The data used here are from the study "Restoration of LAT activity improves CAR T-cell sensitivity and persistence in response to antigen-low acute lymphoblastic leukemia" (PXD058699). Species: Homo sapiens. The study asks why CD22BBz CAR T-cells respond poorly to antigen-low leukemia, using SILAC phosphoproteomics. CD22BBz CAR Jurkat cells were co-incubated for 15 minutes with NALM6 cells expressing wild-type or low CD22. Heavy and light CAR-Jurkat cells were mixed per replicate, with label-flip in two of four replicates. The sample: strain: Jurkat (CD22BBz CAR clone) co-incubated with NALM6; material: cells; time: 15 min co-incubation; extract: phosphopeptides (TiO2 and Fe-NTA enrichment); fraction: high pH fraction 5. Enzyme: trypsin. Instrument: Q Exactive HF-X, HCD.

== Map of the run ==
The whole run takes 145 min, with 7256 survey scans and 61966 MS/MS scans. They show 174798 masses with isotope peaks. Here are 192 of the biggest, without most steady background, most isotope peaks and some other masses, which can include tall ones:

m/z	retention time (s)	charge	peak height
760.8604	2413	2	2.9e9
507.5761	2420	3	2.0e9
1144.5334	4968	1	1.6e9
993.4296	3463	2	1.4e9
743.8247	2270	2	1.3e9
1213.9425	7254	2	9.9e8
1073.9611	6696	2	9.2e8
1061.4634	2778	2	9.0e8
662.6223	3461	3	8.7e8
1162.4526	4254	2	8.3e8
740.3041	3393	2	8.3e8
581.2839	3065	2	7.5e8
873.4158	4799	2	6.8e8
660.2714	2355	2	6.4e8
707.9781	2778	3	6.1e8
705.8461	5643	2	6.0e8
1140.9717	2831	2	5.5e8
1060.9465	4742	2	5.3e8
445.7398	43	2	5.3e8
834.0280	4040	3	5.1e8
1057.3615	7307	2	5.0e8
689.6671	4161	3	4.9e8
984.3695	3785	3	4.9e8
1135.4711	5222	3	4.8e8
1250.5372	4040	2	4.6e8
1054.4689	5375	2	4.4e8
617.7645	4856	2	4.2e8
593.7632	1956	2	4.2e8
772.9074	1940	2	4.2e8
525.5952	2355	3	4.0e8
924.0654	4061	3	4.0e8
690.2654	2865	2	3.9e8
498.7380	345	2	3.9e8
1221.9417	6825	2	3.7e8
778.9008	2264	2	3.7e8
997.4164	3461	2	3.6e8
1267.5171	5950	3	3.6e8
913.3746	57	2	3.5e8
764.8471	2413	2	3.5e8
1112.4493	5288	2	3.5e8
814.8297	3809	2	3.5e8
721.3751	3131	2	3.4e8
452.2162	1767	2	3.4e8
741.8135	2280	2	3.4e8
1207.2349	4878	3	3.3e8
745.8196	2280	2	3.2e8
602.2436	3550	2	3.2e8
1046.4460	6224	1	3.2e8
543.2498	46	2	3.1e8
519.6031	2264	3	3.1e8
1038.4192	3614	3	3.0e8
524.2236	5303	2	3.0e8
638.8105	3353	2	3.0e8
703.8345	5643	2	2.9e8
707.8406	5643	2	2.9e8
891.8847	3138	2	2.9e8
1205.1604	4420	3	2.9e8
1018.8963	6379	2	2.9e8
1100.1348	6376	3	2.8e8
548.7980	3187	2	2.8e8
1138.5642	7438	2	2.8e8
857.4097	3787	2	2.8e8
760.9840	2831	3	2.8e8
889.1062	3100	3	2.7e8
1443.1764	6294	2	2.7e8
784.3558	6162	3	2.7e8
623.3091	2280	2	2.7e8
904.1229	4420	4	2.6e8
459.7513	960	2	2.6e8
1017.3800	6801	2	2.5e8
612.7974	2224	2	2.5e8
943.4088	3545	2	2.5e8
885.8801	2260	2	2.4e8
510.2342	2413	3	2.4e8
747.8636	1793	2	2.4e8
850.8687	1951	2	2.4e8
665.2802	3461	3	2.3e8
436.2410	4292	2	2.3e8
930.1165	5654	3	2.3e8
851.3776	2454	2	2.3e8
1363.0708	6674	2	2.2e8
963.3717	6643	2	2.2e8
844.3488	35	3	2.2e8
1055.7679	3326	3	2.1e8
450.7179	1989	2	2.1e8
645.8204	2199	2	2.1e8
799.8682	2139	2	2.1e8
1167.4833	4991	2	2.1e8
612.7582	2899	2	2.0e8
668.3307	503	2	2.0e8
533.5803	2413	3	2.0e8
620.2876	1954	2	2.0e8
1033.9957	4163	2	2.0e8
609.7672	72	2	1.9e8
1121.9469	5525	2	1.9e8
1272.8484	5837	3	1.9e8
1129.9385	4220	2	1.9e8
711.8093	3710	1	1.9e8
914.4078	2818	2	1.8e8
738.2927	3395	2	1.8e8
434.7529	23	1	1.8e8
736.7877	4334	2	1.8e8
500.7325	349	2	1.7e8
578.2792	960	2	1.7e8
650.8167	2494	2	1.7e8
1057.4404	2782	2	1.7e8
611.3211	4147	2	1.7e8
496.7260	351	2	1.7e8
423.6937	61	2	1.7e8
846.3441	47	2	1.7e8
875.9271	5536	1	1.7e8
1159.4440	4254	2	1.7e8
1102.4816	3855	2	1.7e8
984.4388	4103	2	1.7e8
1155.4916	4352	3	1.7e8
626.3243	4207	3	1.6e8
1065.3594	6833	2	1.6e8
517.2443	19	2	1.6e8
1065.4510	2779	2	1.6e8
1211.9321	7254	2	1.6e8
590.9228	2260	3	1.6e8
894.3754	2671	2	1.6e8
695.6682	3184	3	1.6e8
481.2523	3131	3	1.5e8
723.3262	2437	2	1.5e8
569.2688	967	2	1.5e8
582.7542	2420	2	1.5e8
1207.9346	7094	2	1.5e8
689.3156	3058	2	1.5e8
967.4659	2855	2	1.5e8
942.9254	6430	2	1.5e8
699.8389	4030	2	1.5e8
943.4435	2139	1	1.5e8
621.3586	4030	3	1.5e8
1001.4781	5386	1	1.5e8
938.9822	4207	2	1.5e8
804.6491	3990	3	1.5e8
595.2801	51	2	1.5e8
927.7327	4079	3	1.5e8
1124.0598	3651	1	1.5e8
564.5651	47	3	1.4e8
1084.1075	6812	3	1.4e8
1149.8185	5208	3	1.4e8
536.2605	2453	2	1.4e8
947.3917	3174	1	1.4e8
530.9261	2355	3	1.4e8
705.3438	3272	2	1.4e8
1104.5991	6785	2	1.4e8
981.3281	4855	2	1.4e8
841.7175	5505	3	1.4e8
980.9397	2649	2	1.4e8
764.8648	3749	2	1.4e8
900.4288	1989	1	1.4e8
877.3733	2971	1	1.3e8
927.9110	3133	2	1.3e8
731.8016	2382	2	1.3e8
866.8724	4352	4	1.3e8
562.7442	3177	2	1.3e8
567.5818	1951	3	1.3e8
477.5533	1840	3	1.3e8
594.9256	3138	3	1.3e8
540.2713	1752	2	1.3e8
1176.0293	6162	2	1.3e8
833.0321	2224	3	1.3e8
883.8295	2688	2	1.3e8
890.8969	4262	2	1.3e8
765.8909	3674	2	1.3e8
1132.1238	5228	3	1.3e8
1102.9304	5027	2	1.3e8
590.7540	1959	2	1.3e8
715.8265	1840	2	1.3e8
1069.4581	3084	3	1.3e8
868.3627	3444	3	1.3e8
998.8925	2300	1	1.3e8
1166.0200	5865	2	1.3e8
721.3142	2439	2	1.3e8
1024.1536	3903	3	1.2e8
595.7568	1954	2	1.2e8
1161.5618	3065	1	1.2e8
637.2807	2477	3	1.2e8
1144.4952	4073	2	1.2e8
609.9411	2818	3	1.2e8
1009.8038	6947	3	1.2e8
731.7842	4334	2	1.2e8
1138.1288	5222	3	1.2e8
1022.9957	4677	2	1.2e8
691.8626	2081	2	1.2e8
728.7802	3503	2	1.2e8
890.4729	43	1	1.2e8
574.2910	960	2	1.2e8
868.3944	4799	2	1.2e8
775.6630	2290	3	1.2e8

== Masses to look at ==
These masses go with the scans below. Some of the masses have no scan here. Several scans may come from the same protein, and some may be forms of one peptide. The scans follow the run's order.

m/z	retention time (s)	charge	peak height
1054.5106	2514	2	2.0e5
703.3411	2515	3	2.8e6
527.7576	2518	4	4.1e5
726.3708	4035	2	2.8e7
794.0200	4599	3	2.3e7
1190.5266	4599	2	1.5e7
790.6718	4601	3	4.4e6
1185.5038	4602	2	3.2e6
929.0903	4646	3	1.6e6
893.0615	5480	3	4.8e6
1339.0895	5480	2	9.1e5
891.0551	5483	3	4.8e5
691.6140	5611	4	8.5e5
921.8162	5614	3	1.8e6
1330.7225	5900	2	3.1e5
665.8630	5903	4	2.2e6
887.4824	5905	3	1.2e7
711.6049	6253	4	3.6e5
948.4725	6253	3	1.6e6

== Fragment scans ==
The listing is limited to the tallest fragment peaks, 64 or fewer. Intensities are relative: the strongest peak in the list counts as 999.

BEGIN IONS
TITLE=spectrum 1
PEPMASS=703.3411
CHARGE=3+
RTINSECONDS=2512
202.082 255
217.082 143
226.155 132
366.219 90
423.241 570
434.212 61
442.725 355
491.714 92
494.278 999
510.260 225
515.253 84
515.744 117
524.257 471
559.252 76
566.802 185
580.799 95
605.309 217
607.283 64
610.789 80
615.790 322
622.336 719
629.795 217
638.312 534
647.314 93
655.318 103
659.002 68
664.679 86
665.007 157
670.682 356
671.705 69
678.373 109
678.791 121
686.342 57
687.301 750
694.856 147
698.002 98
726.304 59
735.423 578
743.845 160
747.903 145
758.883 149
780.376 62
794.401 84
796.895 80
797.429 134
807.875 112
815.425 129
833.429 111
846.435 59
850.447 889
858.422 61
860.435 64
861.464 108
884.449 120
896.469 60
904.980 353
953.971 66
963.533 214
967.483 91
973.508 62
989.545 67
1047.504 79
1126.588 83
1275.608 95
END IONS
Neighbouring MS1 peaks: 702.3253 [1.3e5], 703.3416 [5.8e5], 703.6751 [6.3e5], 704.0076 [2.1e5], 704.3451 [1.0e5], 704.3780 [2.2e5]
Assignments:
202.08	b2+
366.22	y4+
423.24	y5+
442.73	b8-H3PO4++
491.71	b8++
494.28	y6+
524.26	b9-H3PO4++
580.80	b10-H3PO4++
605.31	y7-NH3+
622.34	y7+
629.80	b10++
638.31	b11-H3PO4++
670.68	precursor-H3PO4+++
678.79	b11-NH3++
687.30	b11++
694.86	b12-H3PO4++
735.42	y8+
743.85	b12++
747.90	y14-H3PO4++
758.88	b13-H3PO4++
794.40	b14-H3PO4++
796.90	y14++
797.43	y15-H3PO4++
807.88	b13++
815.43	b7+
833.43	y9-NH3+
846.44	y15++
850.45	y9+
861.46	y16-H3PO4++
884.45	b8-H3PO4+
904.98	y17-H3PO4++
953.97	y17++
963.53	y10+
1047.50	b9-H3PO4+
1126.59	y11+
1275.61	b11-H3PO4+
Proposed peptides:
1. SNSQVR(+6.02)HS(+79.97)YIDLQAGGGAR(+6.02) (confidence 99%)

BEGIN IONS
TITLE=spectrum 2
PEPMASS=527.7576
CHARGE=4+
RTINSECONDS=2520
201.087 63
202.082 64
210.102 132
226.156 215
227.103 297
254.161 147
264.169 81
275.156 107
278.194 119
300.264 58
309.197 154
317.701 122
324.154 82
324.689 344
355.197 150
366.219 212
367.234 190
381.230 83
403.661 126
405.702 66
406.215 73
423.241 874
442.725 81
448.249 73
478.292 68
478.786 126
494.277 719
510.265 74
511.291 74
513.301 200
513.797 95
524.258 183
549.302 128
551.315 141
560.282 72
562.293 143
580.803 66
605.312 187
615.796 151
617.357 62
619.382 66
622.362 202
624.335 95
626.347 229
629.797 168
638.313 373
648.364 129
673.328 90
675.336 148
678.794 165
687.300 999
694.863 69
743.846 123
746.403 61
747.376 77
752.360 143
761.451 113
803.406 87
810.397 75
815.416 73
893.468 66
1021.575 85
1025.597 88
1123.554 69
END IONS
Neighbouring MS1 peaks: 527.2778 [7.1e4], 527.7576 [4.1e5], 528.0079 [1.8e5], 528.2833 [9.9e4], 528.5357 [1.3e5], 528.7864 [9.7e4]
Same neutral mass as scan 1, in a different charge state and at about the same time. Recurring here: that scan's b2+, b7+, b11++, b12++, y4+, y5+ and y6+.
Assignments:
202.08	b2+
309.20	y3+
366.22	y4+
406.22	y5-NH3+
423.24	y5+
442.73	b8-H3PO4++
494.28	y6+
524.26	b9-H3PO4++
580.80	b10-H3PO4++
605.31	y7-NH3+
638.31	b11-H3PO4++
678.79	b11-NH3++
687.30	b11++
743.85	b12++
815.42	b7+
Proposed peptides:
1. SNSQVR(+6.02)HS(+79.97)YIDLQAGGGAR(+6.02) (confidence 60%)
2. SNS(+79.97)QVR(+6.02)HSYIDLQAGGGAR(+6.02) (confidence 35%)
3. S(+79.97)NSQVR(+6.02)HSYIDLQAGGGAR(+6.02) (confidence 5%)
The doubt is over which residue is modified.

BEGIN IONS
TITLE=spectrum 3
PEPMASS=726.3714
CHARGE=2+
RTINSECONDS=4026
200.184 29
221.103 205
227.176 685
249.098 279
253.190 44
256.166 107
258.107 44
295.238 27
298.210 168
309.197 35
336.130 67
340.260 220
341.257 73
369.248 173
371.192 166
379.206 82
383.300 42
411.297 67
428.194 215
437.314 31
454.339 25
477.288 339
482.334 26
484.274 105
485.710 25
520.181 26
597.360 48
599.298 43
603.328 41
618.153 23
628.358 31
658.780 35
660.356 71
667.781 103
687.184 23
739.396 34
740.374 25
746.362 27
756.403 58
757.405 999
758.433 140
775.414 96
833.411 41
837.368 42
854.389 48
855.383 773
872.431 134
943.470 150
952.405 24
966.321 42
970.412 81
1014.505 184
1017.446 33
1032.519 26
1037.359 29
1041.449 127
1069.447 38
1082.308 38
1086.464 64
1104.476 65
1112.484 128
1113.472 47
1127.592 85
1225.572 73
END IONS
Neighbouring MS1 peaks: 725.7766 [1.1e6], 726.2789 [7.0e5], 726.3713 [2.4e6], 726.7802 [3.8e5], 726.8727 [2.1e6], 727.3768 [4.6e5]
Assignments:
227.18	b2+
256.17	int(LAA)
258.11	int(AAD)
309.20	y2+
340.26	b3+
369.25	int(LLAA)
371.19	int(LAAD)
379.21	y8-H3PO4++
383.30	a4+
411.30	b4+
428.19	y8++
454.34	a5+
477.29	y4+
482.33	b5+
485.71	y9++
597.36	b6+
603.33	y6-H3PO4+
660.36	y7-H3PO4+
757.41	y8-H3PO4+
837.37	y8-H2O+
855.38	y8+
872.43	y9-H3PO4+
943.47	y10-H3PO4+
952.41	y9-H2O+
970.41	y9+
1014.51	y11-H3PO4+
1041.45	y10+
1112.48	y11+
1127.59	y12-H3PO4+
1225.57	y12+
Proposed peptides:
1. LLLAADPGGS(+79.97)PAQR(+6.02) (confidence 99%)

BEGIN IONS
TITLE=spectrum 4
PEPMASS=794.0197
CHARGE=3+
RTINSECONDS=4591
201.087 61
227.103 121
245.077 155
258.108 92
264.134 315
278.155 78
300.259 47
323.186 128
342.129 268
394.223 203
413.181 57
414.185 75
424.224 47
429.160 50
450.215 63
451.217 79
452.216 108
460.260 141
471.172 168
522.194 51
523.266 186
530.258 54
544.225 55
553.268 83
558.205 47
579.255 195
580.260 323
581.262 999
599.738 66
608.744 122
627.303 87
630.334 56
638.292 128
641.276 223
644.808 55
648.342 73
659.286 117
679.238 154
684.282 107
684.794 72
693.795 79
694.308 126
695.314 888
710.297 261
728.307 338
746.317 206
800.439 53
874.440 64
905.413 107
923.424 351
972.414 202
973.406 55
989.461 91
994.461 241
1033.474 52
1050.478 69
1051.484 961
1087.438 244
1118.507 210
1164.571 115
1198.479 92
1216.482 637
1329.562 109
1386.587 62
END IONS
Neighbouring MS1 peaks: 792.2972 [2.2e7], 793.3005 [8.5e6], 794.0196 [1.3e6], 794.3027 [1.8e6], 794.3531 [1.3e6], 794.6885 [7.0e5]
Assignments:
201.09	int(AE)
227.10	int(PE)
245.08	int(ED)
258.11	int(GAE)
278.16	b2+
323.19	y3+
342.13	int(PED)
394.22	y4+
413.18	b7-H2O++
429.16	int(SPED)
460.26	b4-H3PO4+
471.17	int(PEDE)
523.27	y5+
544.23	b9++
599.74	b10-H2O++
608.74	b10++
638.29	y6+
641.28	b5-H2O+
644.81	b12-H3PO4++
648.34	b6-H3PO4+
659.29	b5+
684.79	b12-H2O++
693.80	b12++
695.31	y7+
728.31	b6-H2O+
746.32	b6+
874.44	b8-H3PO4+
905.41	y9-H2O+
923.42	y9+
972.41	b8+
989.46	b9-H3PO4+
994.46	y10+
1033.47	y11-H2O+
1051.48	y11+
1087.44	b9+
1118.51	b10-H3PO4+
1164.57	y12+
1198.48	b10-H2O+
1216.48	b10+
1329.56	b11+
1386.59	b12+
Proposed peptides:
1. R(+6.02)DS(+79.97)LTSPEDELGAEVGDEAGDK(+4.03) (confidence 99%)

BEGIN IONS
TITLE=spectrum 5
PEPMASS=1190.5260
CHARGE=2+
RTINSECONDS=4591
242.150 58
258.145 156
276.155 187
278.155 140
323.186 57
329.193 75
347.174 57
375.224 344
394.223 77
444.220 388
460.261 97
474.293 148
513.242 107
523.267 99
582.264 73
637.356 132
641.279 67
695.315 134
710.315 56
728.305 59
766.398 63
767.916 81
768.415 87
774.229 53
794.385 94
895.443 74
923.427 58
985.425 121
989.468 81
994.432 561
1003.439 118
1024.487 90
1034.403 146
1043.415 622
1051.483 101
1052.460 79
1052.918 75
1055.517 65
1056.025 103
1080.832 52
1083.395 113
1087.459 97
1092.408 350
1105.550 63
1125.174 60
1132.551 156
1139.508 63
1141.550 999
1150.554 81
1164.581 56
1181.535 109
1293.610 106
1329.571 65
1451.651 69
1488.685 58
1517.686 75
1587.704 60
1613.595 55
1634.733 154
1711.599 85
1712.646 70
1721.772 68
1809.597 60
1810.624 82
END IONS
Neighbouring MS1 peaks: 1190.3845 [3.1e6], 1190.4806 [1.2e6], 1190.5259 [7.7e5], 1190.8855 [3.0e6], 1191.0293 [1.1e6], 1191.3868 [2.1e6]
Same neutral mass as scan 4, at another charge and at about the same time. The peaks in common include scan 4's b2+, b11+, y3+, y4+, y5+, y7+, y9+ and y11+.
Assignments:
242.15	int(LGA)
278.16	b2+
323.19	y3+
347.17	b3-H3PO4+
394.22	y4+
460.26	b4-H3PO4+
523.27	y5+
641.28	b5-H2O+
695.32	y7+
728.31	b6-H2O+
794.39	y8+
923.43	y9+
989.47	b9-H3PO4+
1051.48	y11+
1293.61	y13+
1329.57	b11+
1488.69	b14-H3PO4+
1634.73	y16+
1721.77	y17+
Proposed peptides:
1. R(+6.02)DS(+79.97)LTSPEDELGAEVGDEAGDK(+4.03) (confidence 95%)

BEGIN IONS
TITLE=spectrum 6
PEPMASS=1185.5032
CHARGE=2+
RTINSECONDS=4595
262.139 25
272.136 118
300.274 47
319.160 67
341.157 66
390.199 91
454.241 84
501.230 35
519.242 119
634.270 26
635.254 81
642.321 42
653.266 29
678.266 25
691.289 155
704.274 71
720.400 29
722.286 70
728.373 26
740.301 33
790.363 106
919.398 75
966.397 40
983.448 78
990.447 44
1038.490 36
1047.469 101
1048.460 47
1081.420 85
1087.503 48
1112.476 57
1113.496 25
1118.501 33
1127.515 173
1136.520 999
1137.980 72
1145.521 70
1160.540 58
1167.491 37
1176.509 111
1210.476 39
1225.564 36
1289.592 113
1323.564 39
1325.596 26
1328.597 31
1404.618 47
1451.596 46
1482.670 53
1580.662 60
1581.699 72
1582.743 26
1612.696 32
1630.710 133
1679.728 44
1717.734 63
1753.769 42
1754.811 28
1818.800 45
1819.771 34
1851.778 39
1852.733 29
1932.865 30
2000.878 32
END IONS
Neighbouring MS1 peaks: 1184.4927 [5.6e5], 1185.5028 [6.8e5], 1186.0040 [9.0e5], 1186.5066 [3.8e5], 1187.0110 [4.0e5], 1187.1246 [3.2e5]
Assignments:
262.14	y2+
272.14	b2+
319.16	y3+
341.16	b3-H3PO4+
390.20	y4+
454.24	b4-H3PO4+
501.23	y5-H2O+
519.24	y5+
634.27	y6+
635.25	b5-H2O+
642.32	b6-H3PO4+
653.27	b5+
691.29	y7+
722.29	b6-H2O+
740.30	b6+
790.36	y8+
919.40	y9+
966.40	b8+
983.45	b9-H3PO4+
990.45	y10+
1047.47	y11+
1081.42	b9+
1112.48	b10-H3PO4+
1136.52	precursor-H3PO4++
1160.54	y12+
1176.51	precursor-H2O++
1210.48	b10+
1225.56	b11-H3PO4+
1289.59	y13+
1323.56	b11+
1404.62	y14+
1451.60	b13+
1482.67	b14-H3PO4+
1580.66	b14+
1612.70	y16-H2O+
1630.71	y16+
1679.73	b15+
1717.73	y17+
1753.77	b17-H3PO4+
1818.80	y18+
1851.78	b17+
2000.88	y20-H3PO4+
Proposed peptides:
1. RDS(+79.97)LTSPEDELGAEVGDEAGDK (confidence 99%)

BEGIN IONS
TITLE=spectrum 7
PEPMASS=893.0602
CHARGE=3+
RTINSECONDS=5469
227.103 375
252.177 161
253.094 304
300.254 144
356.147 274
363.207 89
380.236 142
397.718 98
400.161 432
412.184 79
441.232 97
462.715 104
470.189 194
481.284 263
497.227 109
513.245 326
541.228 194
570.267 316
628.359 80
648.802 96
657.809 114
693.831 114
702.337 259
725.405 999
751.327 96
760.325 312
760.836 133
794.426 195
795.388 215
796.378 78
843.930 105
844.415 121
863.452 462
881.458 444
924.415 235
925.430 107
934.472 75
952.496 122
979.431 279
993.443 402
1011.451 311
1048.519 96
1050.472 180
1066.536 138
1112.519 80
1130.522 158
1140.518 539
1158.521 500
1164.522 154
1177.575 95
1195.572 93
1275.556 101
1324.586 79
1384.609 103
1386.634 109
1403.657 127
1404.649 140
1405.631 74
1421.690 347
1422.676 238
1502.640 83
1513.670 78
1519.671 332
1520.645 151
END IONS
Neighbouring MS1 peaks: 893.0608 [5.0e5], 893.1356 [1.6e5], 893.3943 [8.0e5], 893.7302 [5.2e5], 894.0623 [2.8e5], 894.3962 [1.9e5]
Assignments:
227.10	int(PE)
252.18	y2+
253.09	b2+
356.15	int(PEE)
363.21	y6++
380.24	y3+
397.72	y7-H3PO4++
400.16	b3+
412.18	int(GPQE)
441.23	y8-H3PO4++
462.72	b8++
470.19	int(PEEN)
481.28	y4+
497.23	b9-H2O++
513.25	b4+
541.23	int(PEENA)
570.27	b5+
628.36	y5+
725.41	y6+
751.33	y13-H2O++
760.33	y13++
794.43	y7-H3PO4+
795.39	b7+
881.46	y8-H3PO4+
924.42	b8+
952.50	y9-H3PO4+
979.43	y8+
993.44	b9-H2O+
1011.45	b9+
1050.47	y9+
1066.54	y10-H3PO4+
1130.52	y20-H2O++
1140.52	b10-H2O+
1158.52	b10+
1164.52	y10+
1195.57	y11-H3PO4+
1275.56	y11-H2O+
1384.61	b12+
1421.69	y13-H3PO4+
1502.64	y13-NH3+
1513.67	b13+
1519.67	y13+
Proposed peptides:
1. DHFLGPQESFPEENASS(+79.97)PFTQAR(+6.02) (confidence 99%)

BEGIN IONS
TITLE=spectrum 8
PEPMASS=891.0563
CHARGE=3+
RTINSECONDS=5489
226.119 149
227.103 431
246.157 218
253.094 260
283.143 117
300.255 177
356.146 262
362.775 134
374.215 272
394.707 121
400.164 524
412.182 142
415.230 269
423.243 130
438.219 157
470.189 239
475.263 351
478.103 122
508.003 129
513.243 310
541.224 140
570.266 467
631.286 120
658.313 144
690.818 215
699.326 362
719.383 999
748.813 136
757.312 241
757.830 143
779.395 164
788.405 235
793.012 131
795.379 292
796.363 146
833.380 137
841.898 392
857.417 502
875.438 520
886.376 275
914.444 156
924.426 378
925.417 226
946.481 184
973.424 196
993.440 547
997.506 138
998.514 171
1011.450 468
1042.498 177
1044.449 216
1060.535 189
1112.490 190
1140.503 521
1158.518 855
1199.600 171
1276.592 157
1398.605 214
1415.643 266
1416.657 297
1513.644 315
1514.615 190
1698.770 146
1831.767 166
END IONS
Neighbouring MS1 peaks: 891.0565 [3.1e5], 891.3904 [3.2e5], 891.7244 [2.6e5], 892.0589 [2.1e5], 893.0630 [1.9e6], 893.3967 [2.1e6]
Relative to scan 7, the neutral mass is about 6.01 Da lighter. Recurring here: scan 7's b3+, b4+, b5+, b7+, b8+, b9+, b10+ and b13+. Moved by the same mass: that scan's y3+ to 374.22, y4+ to 475.26, y6+ to 719.38, y8+ to 973.42, y9+ to 1044.45.
Assignments:
226.12	int(PQ)
227.10	int(PE)
246.16	y2+
253.09	b2+
356.15	int(PEE)
374.22	y3+
394.71	y7-H3PO4++
400.16	b3+
412.18	int(GPQE)
438.22	y8-H3PO4++
470.19	int(PEEN)
475.26	y4+
513.24	b4+
541.22	int(PEENA)
570.27	b5+
719.38	y6+
748.81	b13-NH3++
757.31	y13++
788.41	y7-H3PO4+
795.38	b7+
875.44	y8-H3PO4+
886.38	y7+
924.43	b8+
946.48	y9-H3PO4+
973.42	y8+
993.44	b9-H2O+
1011.45	b9+
1044.45	y9+
1060.54	y10-H3PO4+
1140.50	b10-H2O+
1158.52	b10+
1415.64	y13-H3PO4+
1416.66	y13-H3PO4+ isotope
1513.64	b13+
1698.77	b15+
Proposed peptides:
1. DHFLGPQESFPEENASS(+79.97)PFTQAR (confidence 99%)

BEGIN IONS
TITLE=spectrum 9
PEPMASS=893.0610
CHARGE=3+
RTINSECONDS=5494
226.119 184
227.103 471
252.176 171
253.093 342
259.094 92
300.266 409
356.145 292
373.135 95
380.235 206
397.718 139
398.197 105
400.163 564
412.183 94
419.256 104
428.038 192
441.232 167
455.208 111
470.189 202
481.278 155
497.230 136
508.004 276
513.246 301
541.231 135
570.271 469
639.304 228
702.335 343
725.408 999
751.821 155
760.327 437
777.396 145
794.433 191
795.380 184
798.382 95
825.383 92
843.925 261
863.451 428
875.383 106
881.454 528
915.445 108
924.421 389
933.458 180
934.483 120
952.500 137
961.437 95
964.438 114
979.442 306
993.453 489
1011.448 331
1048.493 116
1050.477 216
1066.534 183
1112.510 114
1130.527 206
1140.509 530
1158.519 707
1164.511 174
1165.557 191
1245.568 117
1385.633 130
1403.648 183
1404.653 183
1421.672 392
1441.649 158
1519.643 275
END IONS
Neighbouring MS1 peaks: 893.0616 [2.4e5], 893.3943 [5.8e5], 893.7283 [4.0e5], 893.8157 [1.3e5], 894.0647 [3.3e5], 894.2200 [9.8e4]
Same precursor as scan 7 and at about the same time. Shared peaks include scan 7's y3+, y4+, y6+, y8+, y9+, y10+, y13+ and y13++.
Assignments:
226.12	int(PQ)
227.10	int(PE)
252.18	y2+
253.09	b2+
259.09	int(EE)
356.15	int(PEE)
373.14	int(EEN)
380.24	y3+
397.72	y7-H3PO4++
398.20	b7++
400.16	b3+
412.18	int(GPQE)
441.23	y8-H3PO4++
470.19	int(PEEN)
481.28	y4+
497.23	b9-H2O++
513.25	b4+
570.27	b5+
725.41	y6+
751.82	y13-NH3++
760.33	y13++
794.43	y7-H3PO4+
795.38	b7+
875.38	y7-NH3+
881.45	y8-H3PO4+
924.42	b8+
952.50	y9-H3PO4+
961.44	y8-H2O+
979.44	y8+
993.45	b9-H2O+
1011.45	b9+
1050.48	y9+
1066.53	y10-H3PO4+
1130.53	a10+
1140.51	b10-H2O+
1158.52	b10+
1164.51	y10+
1421.67	y13-H3PO4+
1519.64	y13+
Proposed peptides:
1. DHFLGPQESFPEENASS(+79.97)PFTQAR(+6.02) (confidence 99%)

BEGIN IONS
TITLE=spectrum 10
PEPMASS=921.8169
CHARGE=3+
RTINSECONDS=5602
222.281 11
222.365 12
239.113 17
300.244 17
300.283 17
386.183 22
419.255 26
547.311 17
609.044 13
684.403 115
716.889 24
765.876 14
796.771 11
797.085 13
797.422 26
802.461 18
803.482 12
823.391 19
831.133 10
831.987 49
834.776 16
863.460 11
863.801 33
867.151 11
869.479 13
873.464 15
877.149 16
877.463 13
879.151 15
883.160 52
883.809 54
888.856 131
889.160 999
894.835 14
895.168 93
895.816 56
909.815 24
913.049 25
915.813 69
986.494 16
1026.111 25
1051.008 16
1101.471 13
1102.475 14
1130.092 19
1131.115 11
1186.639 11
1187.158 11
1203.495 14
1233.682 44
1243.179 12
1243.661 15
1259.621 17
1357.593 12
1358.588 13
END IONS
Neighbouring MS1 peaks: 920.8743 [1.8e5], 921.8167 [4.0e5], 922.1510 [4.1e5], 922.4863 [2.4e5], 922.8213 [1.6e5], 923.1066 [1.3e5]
Assignments:
716.89	b14-H3PO4++
765.88	b14++
803.48	y13++
831.99	y14++
873.46	y7-NH3+
889.16	precursor-H3PO4+++
913.05	y15++
915.81	precursor-H2O+++
1026.11	y17++
1101.47	b10+
1102.48	b10+ isotope
1130.09	b21-H3PO4++
1186.64	b22-H3PO4++
1233.68	y10+
1243.18	b23-H3PO4++
Proposed peptides:
1. SSSLGNS(+79.97)PER(+6.02)GPLR(+6.02)PFVPEQELLR(+6.02) (confidence 30%)
2. S(+79.97)SSLGNSPER(+6.02)GPLR(+6.02)PFVPEQELLR(+6.02) (confidence 20%)
3. SS(+79.97)SLGNSPER(+6.02)GPLR(+6.02)PFVPEQELLR(+6.02) (confidence 20%)
4. SSS(+79.97)LGNSPER(+6.02)GPLR(+6.02)PFVPEQELLR(+6.02) (confidence 15%)
The doubt is over which residue is modified.

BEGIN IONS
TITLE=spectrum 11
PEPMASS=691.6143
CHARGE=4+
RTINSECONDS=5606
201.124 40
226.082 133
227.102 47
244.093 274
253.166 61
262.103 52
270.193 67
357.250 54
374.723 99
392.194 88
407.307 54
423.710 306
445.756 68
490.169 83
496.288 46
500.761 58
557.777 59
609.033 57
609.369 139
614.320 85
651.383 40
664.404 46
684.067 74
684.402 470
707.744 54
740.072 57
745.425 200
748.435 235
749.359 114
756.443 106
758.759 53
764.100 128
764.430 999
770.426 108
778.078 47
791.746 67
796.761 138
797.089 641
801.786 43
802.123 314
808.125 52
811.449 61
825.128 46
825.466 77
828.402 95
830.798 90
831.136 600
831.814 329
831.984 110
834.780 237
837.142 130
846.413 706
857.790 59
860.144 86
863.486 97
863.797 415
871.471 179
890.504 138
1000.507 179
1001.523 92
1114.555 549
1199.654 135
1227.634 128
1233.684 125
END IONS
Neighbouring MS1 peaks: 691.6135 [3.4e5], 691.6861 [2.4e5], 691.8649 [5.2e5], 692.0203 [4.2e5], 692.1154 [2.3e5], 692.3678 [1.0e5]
Assignments:
244.09	b3-H2O+
262.10	b3+
407.31	y3+
445.76	y7++
609.03	y15+++
664.40	y5+
684.40	y17+++
740.07	y18+++
778.08	y19+++
797.09	y20+++
831.98	y14++
834.78	y21+++
863.80	y22+++
890.50	y7+
1001.52	b19-H3PO4++
1114.56	b20++
1233.68	y10+
Proposed peptides:
1. SSSLGNS(+79.97)PER(+6.02)GPLR(+6.02)PFVPEQELLR(+6.02) (confidence 90%)

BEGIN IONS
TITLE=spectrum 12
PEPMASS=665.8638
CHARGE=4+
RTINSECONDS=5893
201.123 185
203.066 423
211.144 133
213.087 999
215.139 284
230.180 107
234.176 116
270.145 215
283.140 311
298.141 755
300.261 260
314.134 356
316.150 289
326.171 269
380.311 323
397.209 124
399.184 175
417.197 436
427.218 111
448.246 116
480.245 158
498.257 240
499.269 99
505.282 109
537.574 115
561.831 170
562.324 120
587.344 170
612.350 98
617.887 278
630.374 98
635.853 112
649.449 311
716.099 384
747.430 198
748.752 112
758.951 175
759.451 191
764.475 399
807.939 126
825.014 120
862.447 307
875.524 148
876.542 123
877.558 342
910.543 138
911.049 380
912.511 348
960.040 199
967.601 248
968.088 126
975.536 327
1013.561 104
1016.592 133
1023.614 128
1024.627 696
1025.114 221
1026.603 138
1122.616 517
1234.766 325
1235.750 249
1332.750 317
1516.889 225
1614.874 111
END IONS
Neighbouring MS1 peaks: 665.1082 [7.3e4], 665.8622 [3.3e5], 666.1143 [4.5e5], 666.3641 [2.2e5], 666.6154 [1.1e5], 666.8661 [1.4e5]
Assignments:
201.12	int(SI)
203.07	b2+
211.14	int(PL)
213.09	int(PD)
215.14	int(IT)
230.18	int(K(+4.03)P)
234.18	int(TK(+4.03))
283.14	int(PGQ)
298.14	b3-H2O+
314.13	int(TPD)
316.15	b3+
326.17	int(PDI)
380.31	y3+
397.21	int(PDIA)
399.18	b4-H2O+
417.20	b4+
427.22	int(ITPD)
498.26	int(PDIAT)
617.89	y11-H3PO4++
630.37	int(PDIATK(+4.03))
649.45	y6-H3PO4+
747.43	y6+
748.75	y20+++
758.95	y14-H3PO4++
759.45	y14-H3PO4++ isotope
764.48	y7-H3PO4+
807.94	y14++
825.01	y15-H3PO4++
862.45	y7+
875.52	y16-H3PO4++
877.56	y8-H3PO4+
911.05	y17-H3PO4++
960.04	y17++
967.60	y18-H3PO4++
975.54	y8+
1016.59	y18++
1024.63	y9-H3PO4+
1025.11	y19-H3PO4++
1122.62	y9+
1234.77	y11-H3PO4+
1332.75	y11+
1516.89	y14-H3PO4+
1614.87	y14+
Proposed peptides:
1. DSITPDIATK(+4.03)PGQPLFLDSIS(+79.97)PK(+4.03)K(+4.03) (confidence 60%)
2. DSITPDIATK(+4.03)PGQPLFLDS(+79.97)ISPK(+4.03)K(+4.03) (confidence 35%)
The doubt is over which residue is modified.

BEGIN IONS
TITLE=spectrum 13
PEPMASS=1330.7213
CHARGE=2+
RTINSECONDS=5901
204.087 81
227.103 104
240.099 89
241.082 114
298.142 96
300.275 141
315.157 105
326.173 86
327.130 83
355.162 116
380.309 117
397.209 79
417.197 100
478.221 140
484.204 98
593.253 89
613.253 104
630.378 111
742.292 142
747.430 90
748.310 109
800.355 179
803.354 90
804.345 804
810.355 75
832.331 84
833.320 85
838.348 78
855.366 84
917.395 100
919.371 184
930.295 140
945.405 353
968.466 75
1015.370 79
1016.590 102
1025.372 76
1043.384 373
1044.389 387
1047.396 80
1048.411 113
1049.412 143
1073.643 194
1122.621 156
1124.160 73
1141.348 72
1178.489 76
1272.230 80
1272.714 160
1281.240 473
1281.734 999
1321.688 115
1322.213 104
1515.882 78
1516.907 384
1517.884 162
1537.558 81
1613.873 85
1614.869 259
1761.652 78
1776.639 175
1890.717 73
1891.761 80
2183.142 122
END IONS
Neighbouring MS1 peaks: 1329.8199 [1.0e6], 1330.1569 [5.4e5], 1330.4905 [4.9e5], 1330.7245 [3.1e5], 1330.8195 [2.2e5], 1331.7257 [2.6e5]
Assignments:
298.14	b3-H2O+
326.17	int(PDI)
380.31	y3+
397.21	int(PDIA)
417.20	b4+
630.38	int(PDIATK(+4.03))
747.43	y6+
1016.59	y18++
1073.64	y20-H3PO4++
1122.62	y9+
1124.16	y21-H3PO4++
1281.73	precursor-H3PO4++
1322.21	precursor-NH3++
1516.91	y14-H3PO4+
1614.87	y14+
2183.14	b21-H3PO4+
Proposed peptides:
1. DSITPDIATK(+4.03)PGQPLFLDSIS(+79.97)PK(+4.03)K(+4.03) (confidence 65%)
2. DSITPDIATK(+4.03)PGQPLFLDS(+79.97)ISPK(+4.03)K(+4.03) (confidence 25%)
The doubt is over which residue is modified.

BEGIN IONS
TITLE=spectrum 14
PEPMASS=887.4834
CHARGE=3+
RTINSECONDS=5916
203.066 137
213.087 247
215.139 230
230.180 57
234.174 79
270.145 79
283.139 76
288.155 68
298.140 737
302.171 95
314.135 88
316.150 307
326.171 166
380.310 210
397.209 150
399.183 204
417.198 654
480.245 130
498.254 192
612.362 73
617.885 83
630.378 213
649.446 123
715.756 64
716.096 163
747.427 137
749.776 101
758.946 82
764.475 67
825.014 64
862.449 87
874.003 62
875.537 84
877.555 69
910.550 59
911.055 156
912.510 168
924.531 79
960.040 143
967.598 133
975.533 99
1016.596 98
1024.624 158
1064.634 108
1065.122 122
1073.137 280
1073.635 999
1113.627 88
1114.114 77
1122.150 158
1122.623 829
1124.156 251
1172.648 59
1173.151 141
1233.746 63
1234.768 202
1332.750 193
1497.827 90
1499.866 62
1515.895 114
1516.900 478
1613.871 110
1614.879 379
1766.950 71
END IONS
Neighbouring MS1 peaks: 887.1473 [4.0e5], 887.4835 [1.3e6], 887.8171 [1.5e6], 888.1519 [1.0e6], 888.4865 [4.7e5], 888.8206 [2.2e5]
Assignments:
203.07	b2+
213.09	int(PD)
215.14	int(IT)
230.18	int(K(+4.03)P)
234.17	int(TK(+4.03))
283.14	int(PGQ)
288.16	a3+
298.14	b3-H2O+
302.17	int(SIT)
314.14	int(TPD)
316.15	b3+
326.17	int(PDI)
380.31	y3+
397.21	int(PDIA)
399.18	b4-H2O+
417.20	b4+
498.25	int(PDIAT)
617.89	y11-H3PO4++
630.38	int(PDIATK(+4.03))
649.45	y6-H3PO4+
747.43	y6+
758.95	y14-H3PO4++
764.48	y7-H3PO4+
825.01	y15-H3PO4++
862.45	y7+
874.00	y15++
875.54	y16-H3PO4++
877.56	y8-H3PO4+
911.06	y17-H3PO4++
924.53	y16++
960.04	y17++
967.60	y18-H3PO4++
975.53	y8+
1016.60	y18++
1024.62	y9-H3PO4+
1073.64	y20-H3PO4++
1113.63	y20-H2O++
1114.11	y20-NH3++
1124.16	y21-H3PO4++
1173.15	y21++
1234.77	y11-H3PO4+
1332.75	y11+
1516.90	y14-H3PO4+
1614.88	y14+
Proposed peptides:
1. DSITPDIATK(+4.03)PGQPLFLDSIS(+79.97)PK(+4.03)K(+4.03) (confidence 85%)
2. DSITPDIATK(+4.03)PGQPLFLDS(+79.97)ISPK(+4.03)K(+4.03) (confidence 15%)
The doubt is over which residue is modified.

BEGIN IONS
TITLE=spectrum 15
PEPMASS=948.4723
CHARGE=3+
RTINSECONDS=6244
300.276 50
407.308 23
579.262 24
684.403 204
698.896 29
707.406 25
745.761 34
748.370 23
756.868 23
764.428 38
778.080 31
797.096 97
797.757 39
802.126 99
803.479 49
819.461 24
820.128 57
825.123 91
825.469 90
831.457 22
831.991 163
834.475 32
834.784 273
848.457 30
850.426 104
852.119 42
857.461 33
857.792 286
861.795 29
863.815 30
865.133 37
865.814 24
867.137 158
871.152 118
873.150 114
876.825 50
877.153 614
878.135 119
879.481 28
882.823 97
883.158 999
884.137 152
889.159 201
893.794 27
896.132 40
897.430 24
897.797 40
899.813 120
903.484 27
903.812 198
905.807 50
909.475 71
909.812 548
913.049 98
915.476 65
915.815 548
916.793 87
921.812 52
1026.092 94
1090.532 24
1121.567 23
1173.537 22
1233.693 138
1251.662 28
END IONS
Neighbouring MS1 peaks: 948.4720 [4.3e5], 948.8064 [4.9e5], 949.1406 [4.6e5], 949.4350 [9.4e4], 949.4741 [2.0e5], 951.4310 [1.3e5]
Assignments:
407.31	y3+
756.87	b14-H3PO4++
803.48	y13++
831.99	y14++
834.78	y21+++
913.05	y15++
915.82	precursor-H3PO4+++
1026.09	y17++
1233.69	y10+
1251.66	y21++
Proposed peptides:
1. S(+79.97)SSLGNS(+79.97)PER(+6.02)GPLR(+6.02)PFVPEQELLR(+6.02) (confidence 35%)
2. SSS(+79.97)LGNS(+79.97)PER(+6.02)GPLR(+6.02)PFVPEQELLR(+6.02) (confidence 20%)
3. SS(+79.97)SLGNS(+79.97)PER(+6.02)GPLR(+6.02)PFVPEQELLR(+6.02) (confidence 20%)
4. S(+79.97)SS(+79.97)LGNSPER(+6.02)GPLR(+6.02)PFVPEQELLR(+6.02) (confidence 5%)
The doubt is over which residue is modified.

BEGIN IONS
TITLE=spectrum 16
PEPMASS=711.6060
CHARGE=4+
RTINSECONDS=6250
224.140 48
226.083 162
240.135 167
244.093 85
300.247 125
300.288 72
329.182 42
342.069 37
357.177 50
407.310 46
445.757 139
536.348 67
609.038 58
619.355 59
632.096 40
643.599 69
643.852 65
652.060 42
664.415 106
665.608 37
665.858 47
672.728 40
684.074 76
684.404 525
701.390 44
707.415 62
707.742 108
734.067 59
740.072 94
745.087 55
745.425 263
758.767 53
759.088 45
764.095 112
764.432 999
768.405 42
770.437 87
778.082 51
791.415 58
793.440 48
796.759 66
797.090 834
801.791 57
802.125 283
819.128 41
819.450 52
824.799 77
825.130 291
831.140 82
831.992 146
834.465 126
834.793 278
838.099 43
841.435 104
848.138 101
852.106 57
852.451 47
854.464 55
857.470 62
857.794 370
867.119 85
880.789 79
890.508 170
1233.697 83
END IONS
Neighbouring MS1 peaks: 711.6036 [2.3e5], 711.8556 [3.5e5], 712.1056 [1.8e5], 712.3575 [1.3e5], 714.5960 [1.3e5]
Assignments:
244.09	b3-H3PO4+
342.07	b3+
357.18	b4-H3PO4+
407.31	y3+
445.76	y7++
536.35	y4+
609.04	y15+++
652.06	y16+++
664.42	y5+
684.40	y17+++
740.07	y18+++
778.08	y19+++
793.44	y6+
797.09	y20+++
831.99	y14++
834.79	y21+++
890.51	y7+
1233.70	y10+
Proposed peptides:
1. S(+79.97)SSLGNS(+79.97)PER(+6.02)GPLR(+6.02)PFVPEQELLR(+6.02) (confidence 35%)
2. SS(+79.97)SLGNS(+79.97)PER(+6.02)GPLR(+6.02)PFVPEQELLR(+6.02) (confidence 35%)
3. SSS(+79.97)LGNS(+79.97)PER(+6.02)GPLR(+6.02)PFVPEQELLR(+6.02) (confidence 25%)
The doubt is over which residue is modified.

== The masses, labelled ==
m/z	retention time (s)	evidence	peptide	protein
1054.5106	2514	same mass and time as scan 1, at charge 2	SNSQVR(+6.02)HS(+79.97)YIDLQAGGGAR(+6.02)	FAM171A2
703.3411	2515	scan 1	SNSQVR(+6.02)HS(+79.97)YIDLQAGGGAR(+6.02)	FAM171A2
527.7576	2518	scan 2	SNSQVR(+6.02)HS(+79.97)YIDLQAGGGAR(+6.02) (site uncertain)	FAM171A2
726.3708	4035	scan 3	LLLAADPGGS(+79.97)PAQR(+6.02)	ATAT1
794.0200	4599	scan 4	R(+6.02)DS(+79.97)LTSPEDELGAEVGDEAGDK(+4.03)	FAM171A2
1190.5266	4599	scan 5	R(+6.02)DS(+79.97)LTSPEDELGAEVGDEAGDK(+4.03)	FAM171A2
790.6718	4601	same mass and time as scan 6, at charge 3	RDS(+79.97)LTSPEDELGAEVGDEAGDK	FAM171A2
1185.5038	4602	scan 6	RDS(+79.97)LTSPEDELGAEVGDEAGDK	FAM171A2
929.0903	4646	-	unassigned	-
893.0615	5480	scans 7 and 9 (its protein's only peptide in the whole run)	DHFLGPQESFPEENASS(+79.97)PFTQAR(+6.02)	UNC13B (rests on one peptide)
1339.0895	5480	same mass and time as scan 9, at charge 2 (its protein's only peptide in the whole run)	DHFLGPQESFPEENASS(+79.97)PFTQAR(+6.02)	UNC13B (rests on one peptide)
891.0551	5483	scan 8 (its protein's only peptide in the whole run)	DHFLGPQESFPEENASS(+79.97)PFTQAR	UNC13B (rests on one peptide)
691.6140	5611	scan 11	SSSLGNS(+79.97)PER(+6.02)GPLR(+6.02)PFVPEQELLR(+6.02)	ATAT1
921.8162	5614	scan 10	SSSLGNS(+79.97)PER(+6.02)GPLR(+6.02)PFVPEQELLR(+6.02) (site uncertain)	ATAT1
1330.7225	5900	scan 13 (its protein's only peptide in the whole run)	DSITPDIATK(+4.03)PGQPLFLDSIS(+79.97)PK(+4.03)K(+4.03) (site uncertain)	ZNF800 (rests on one peptide)
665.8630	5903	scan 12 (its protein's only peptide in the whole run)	DSITPDIATK(+4.03)PGQPLFLDSIS(+79.97)PK(+4.03)K(+4.03) (site uncertain)	ZNF800 (rests on one peptide)
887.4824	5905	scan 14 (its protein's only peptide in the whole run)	DSITPDIATK(+4.03)PGQPLFLDSIS(+79.97)PK(+4.03)K(+4.03) (site uncertain)	ZNF800 (rests on one peptide)
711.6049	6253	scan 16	S(+79.97)SSLGNS(+79.97)PER(+6.02)GPLR(+6.02)PFVPEQELLR(+6.02) (site uncertain)	ATAT1
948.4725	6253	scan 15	S(+79.97)SSLGNS(+79.97)PER(+6.02)GPLR(+6.02)PFVPEQELLR(+6.02) (only a guess)	ATAT1, if the peptide is right

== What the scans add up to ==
- Scans 1, 2, 4, 5 and 6: 2 peptides of Protein FAM171A2 (FAM171A2, A8MVW0). These scans cover residues 662-680 and 787-808 of its 826 residues.
- Scans 3, 10, 11 and 16: 2 peptides of Alpha-tubulin N-acetyltransferase 1 (ATAT1, Q5SQI0). These scans cover residues 270-293 and 306-319 of its 421 residues. Scan 15 may belong here too.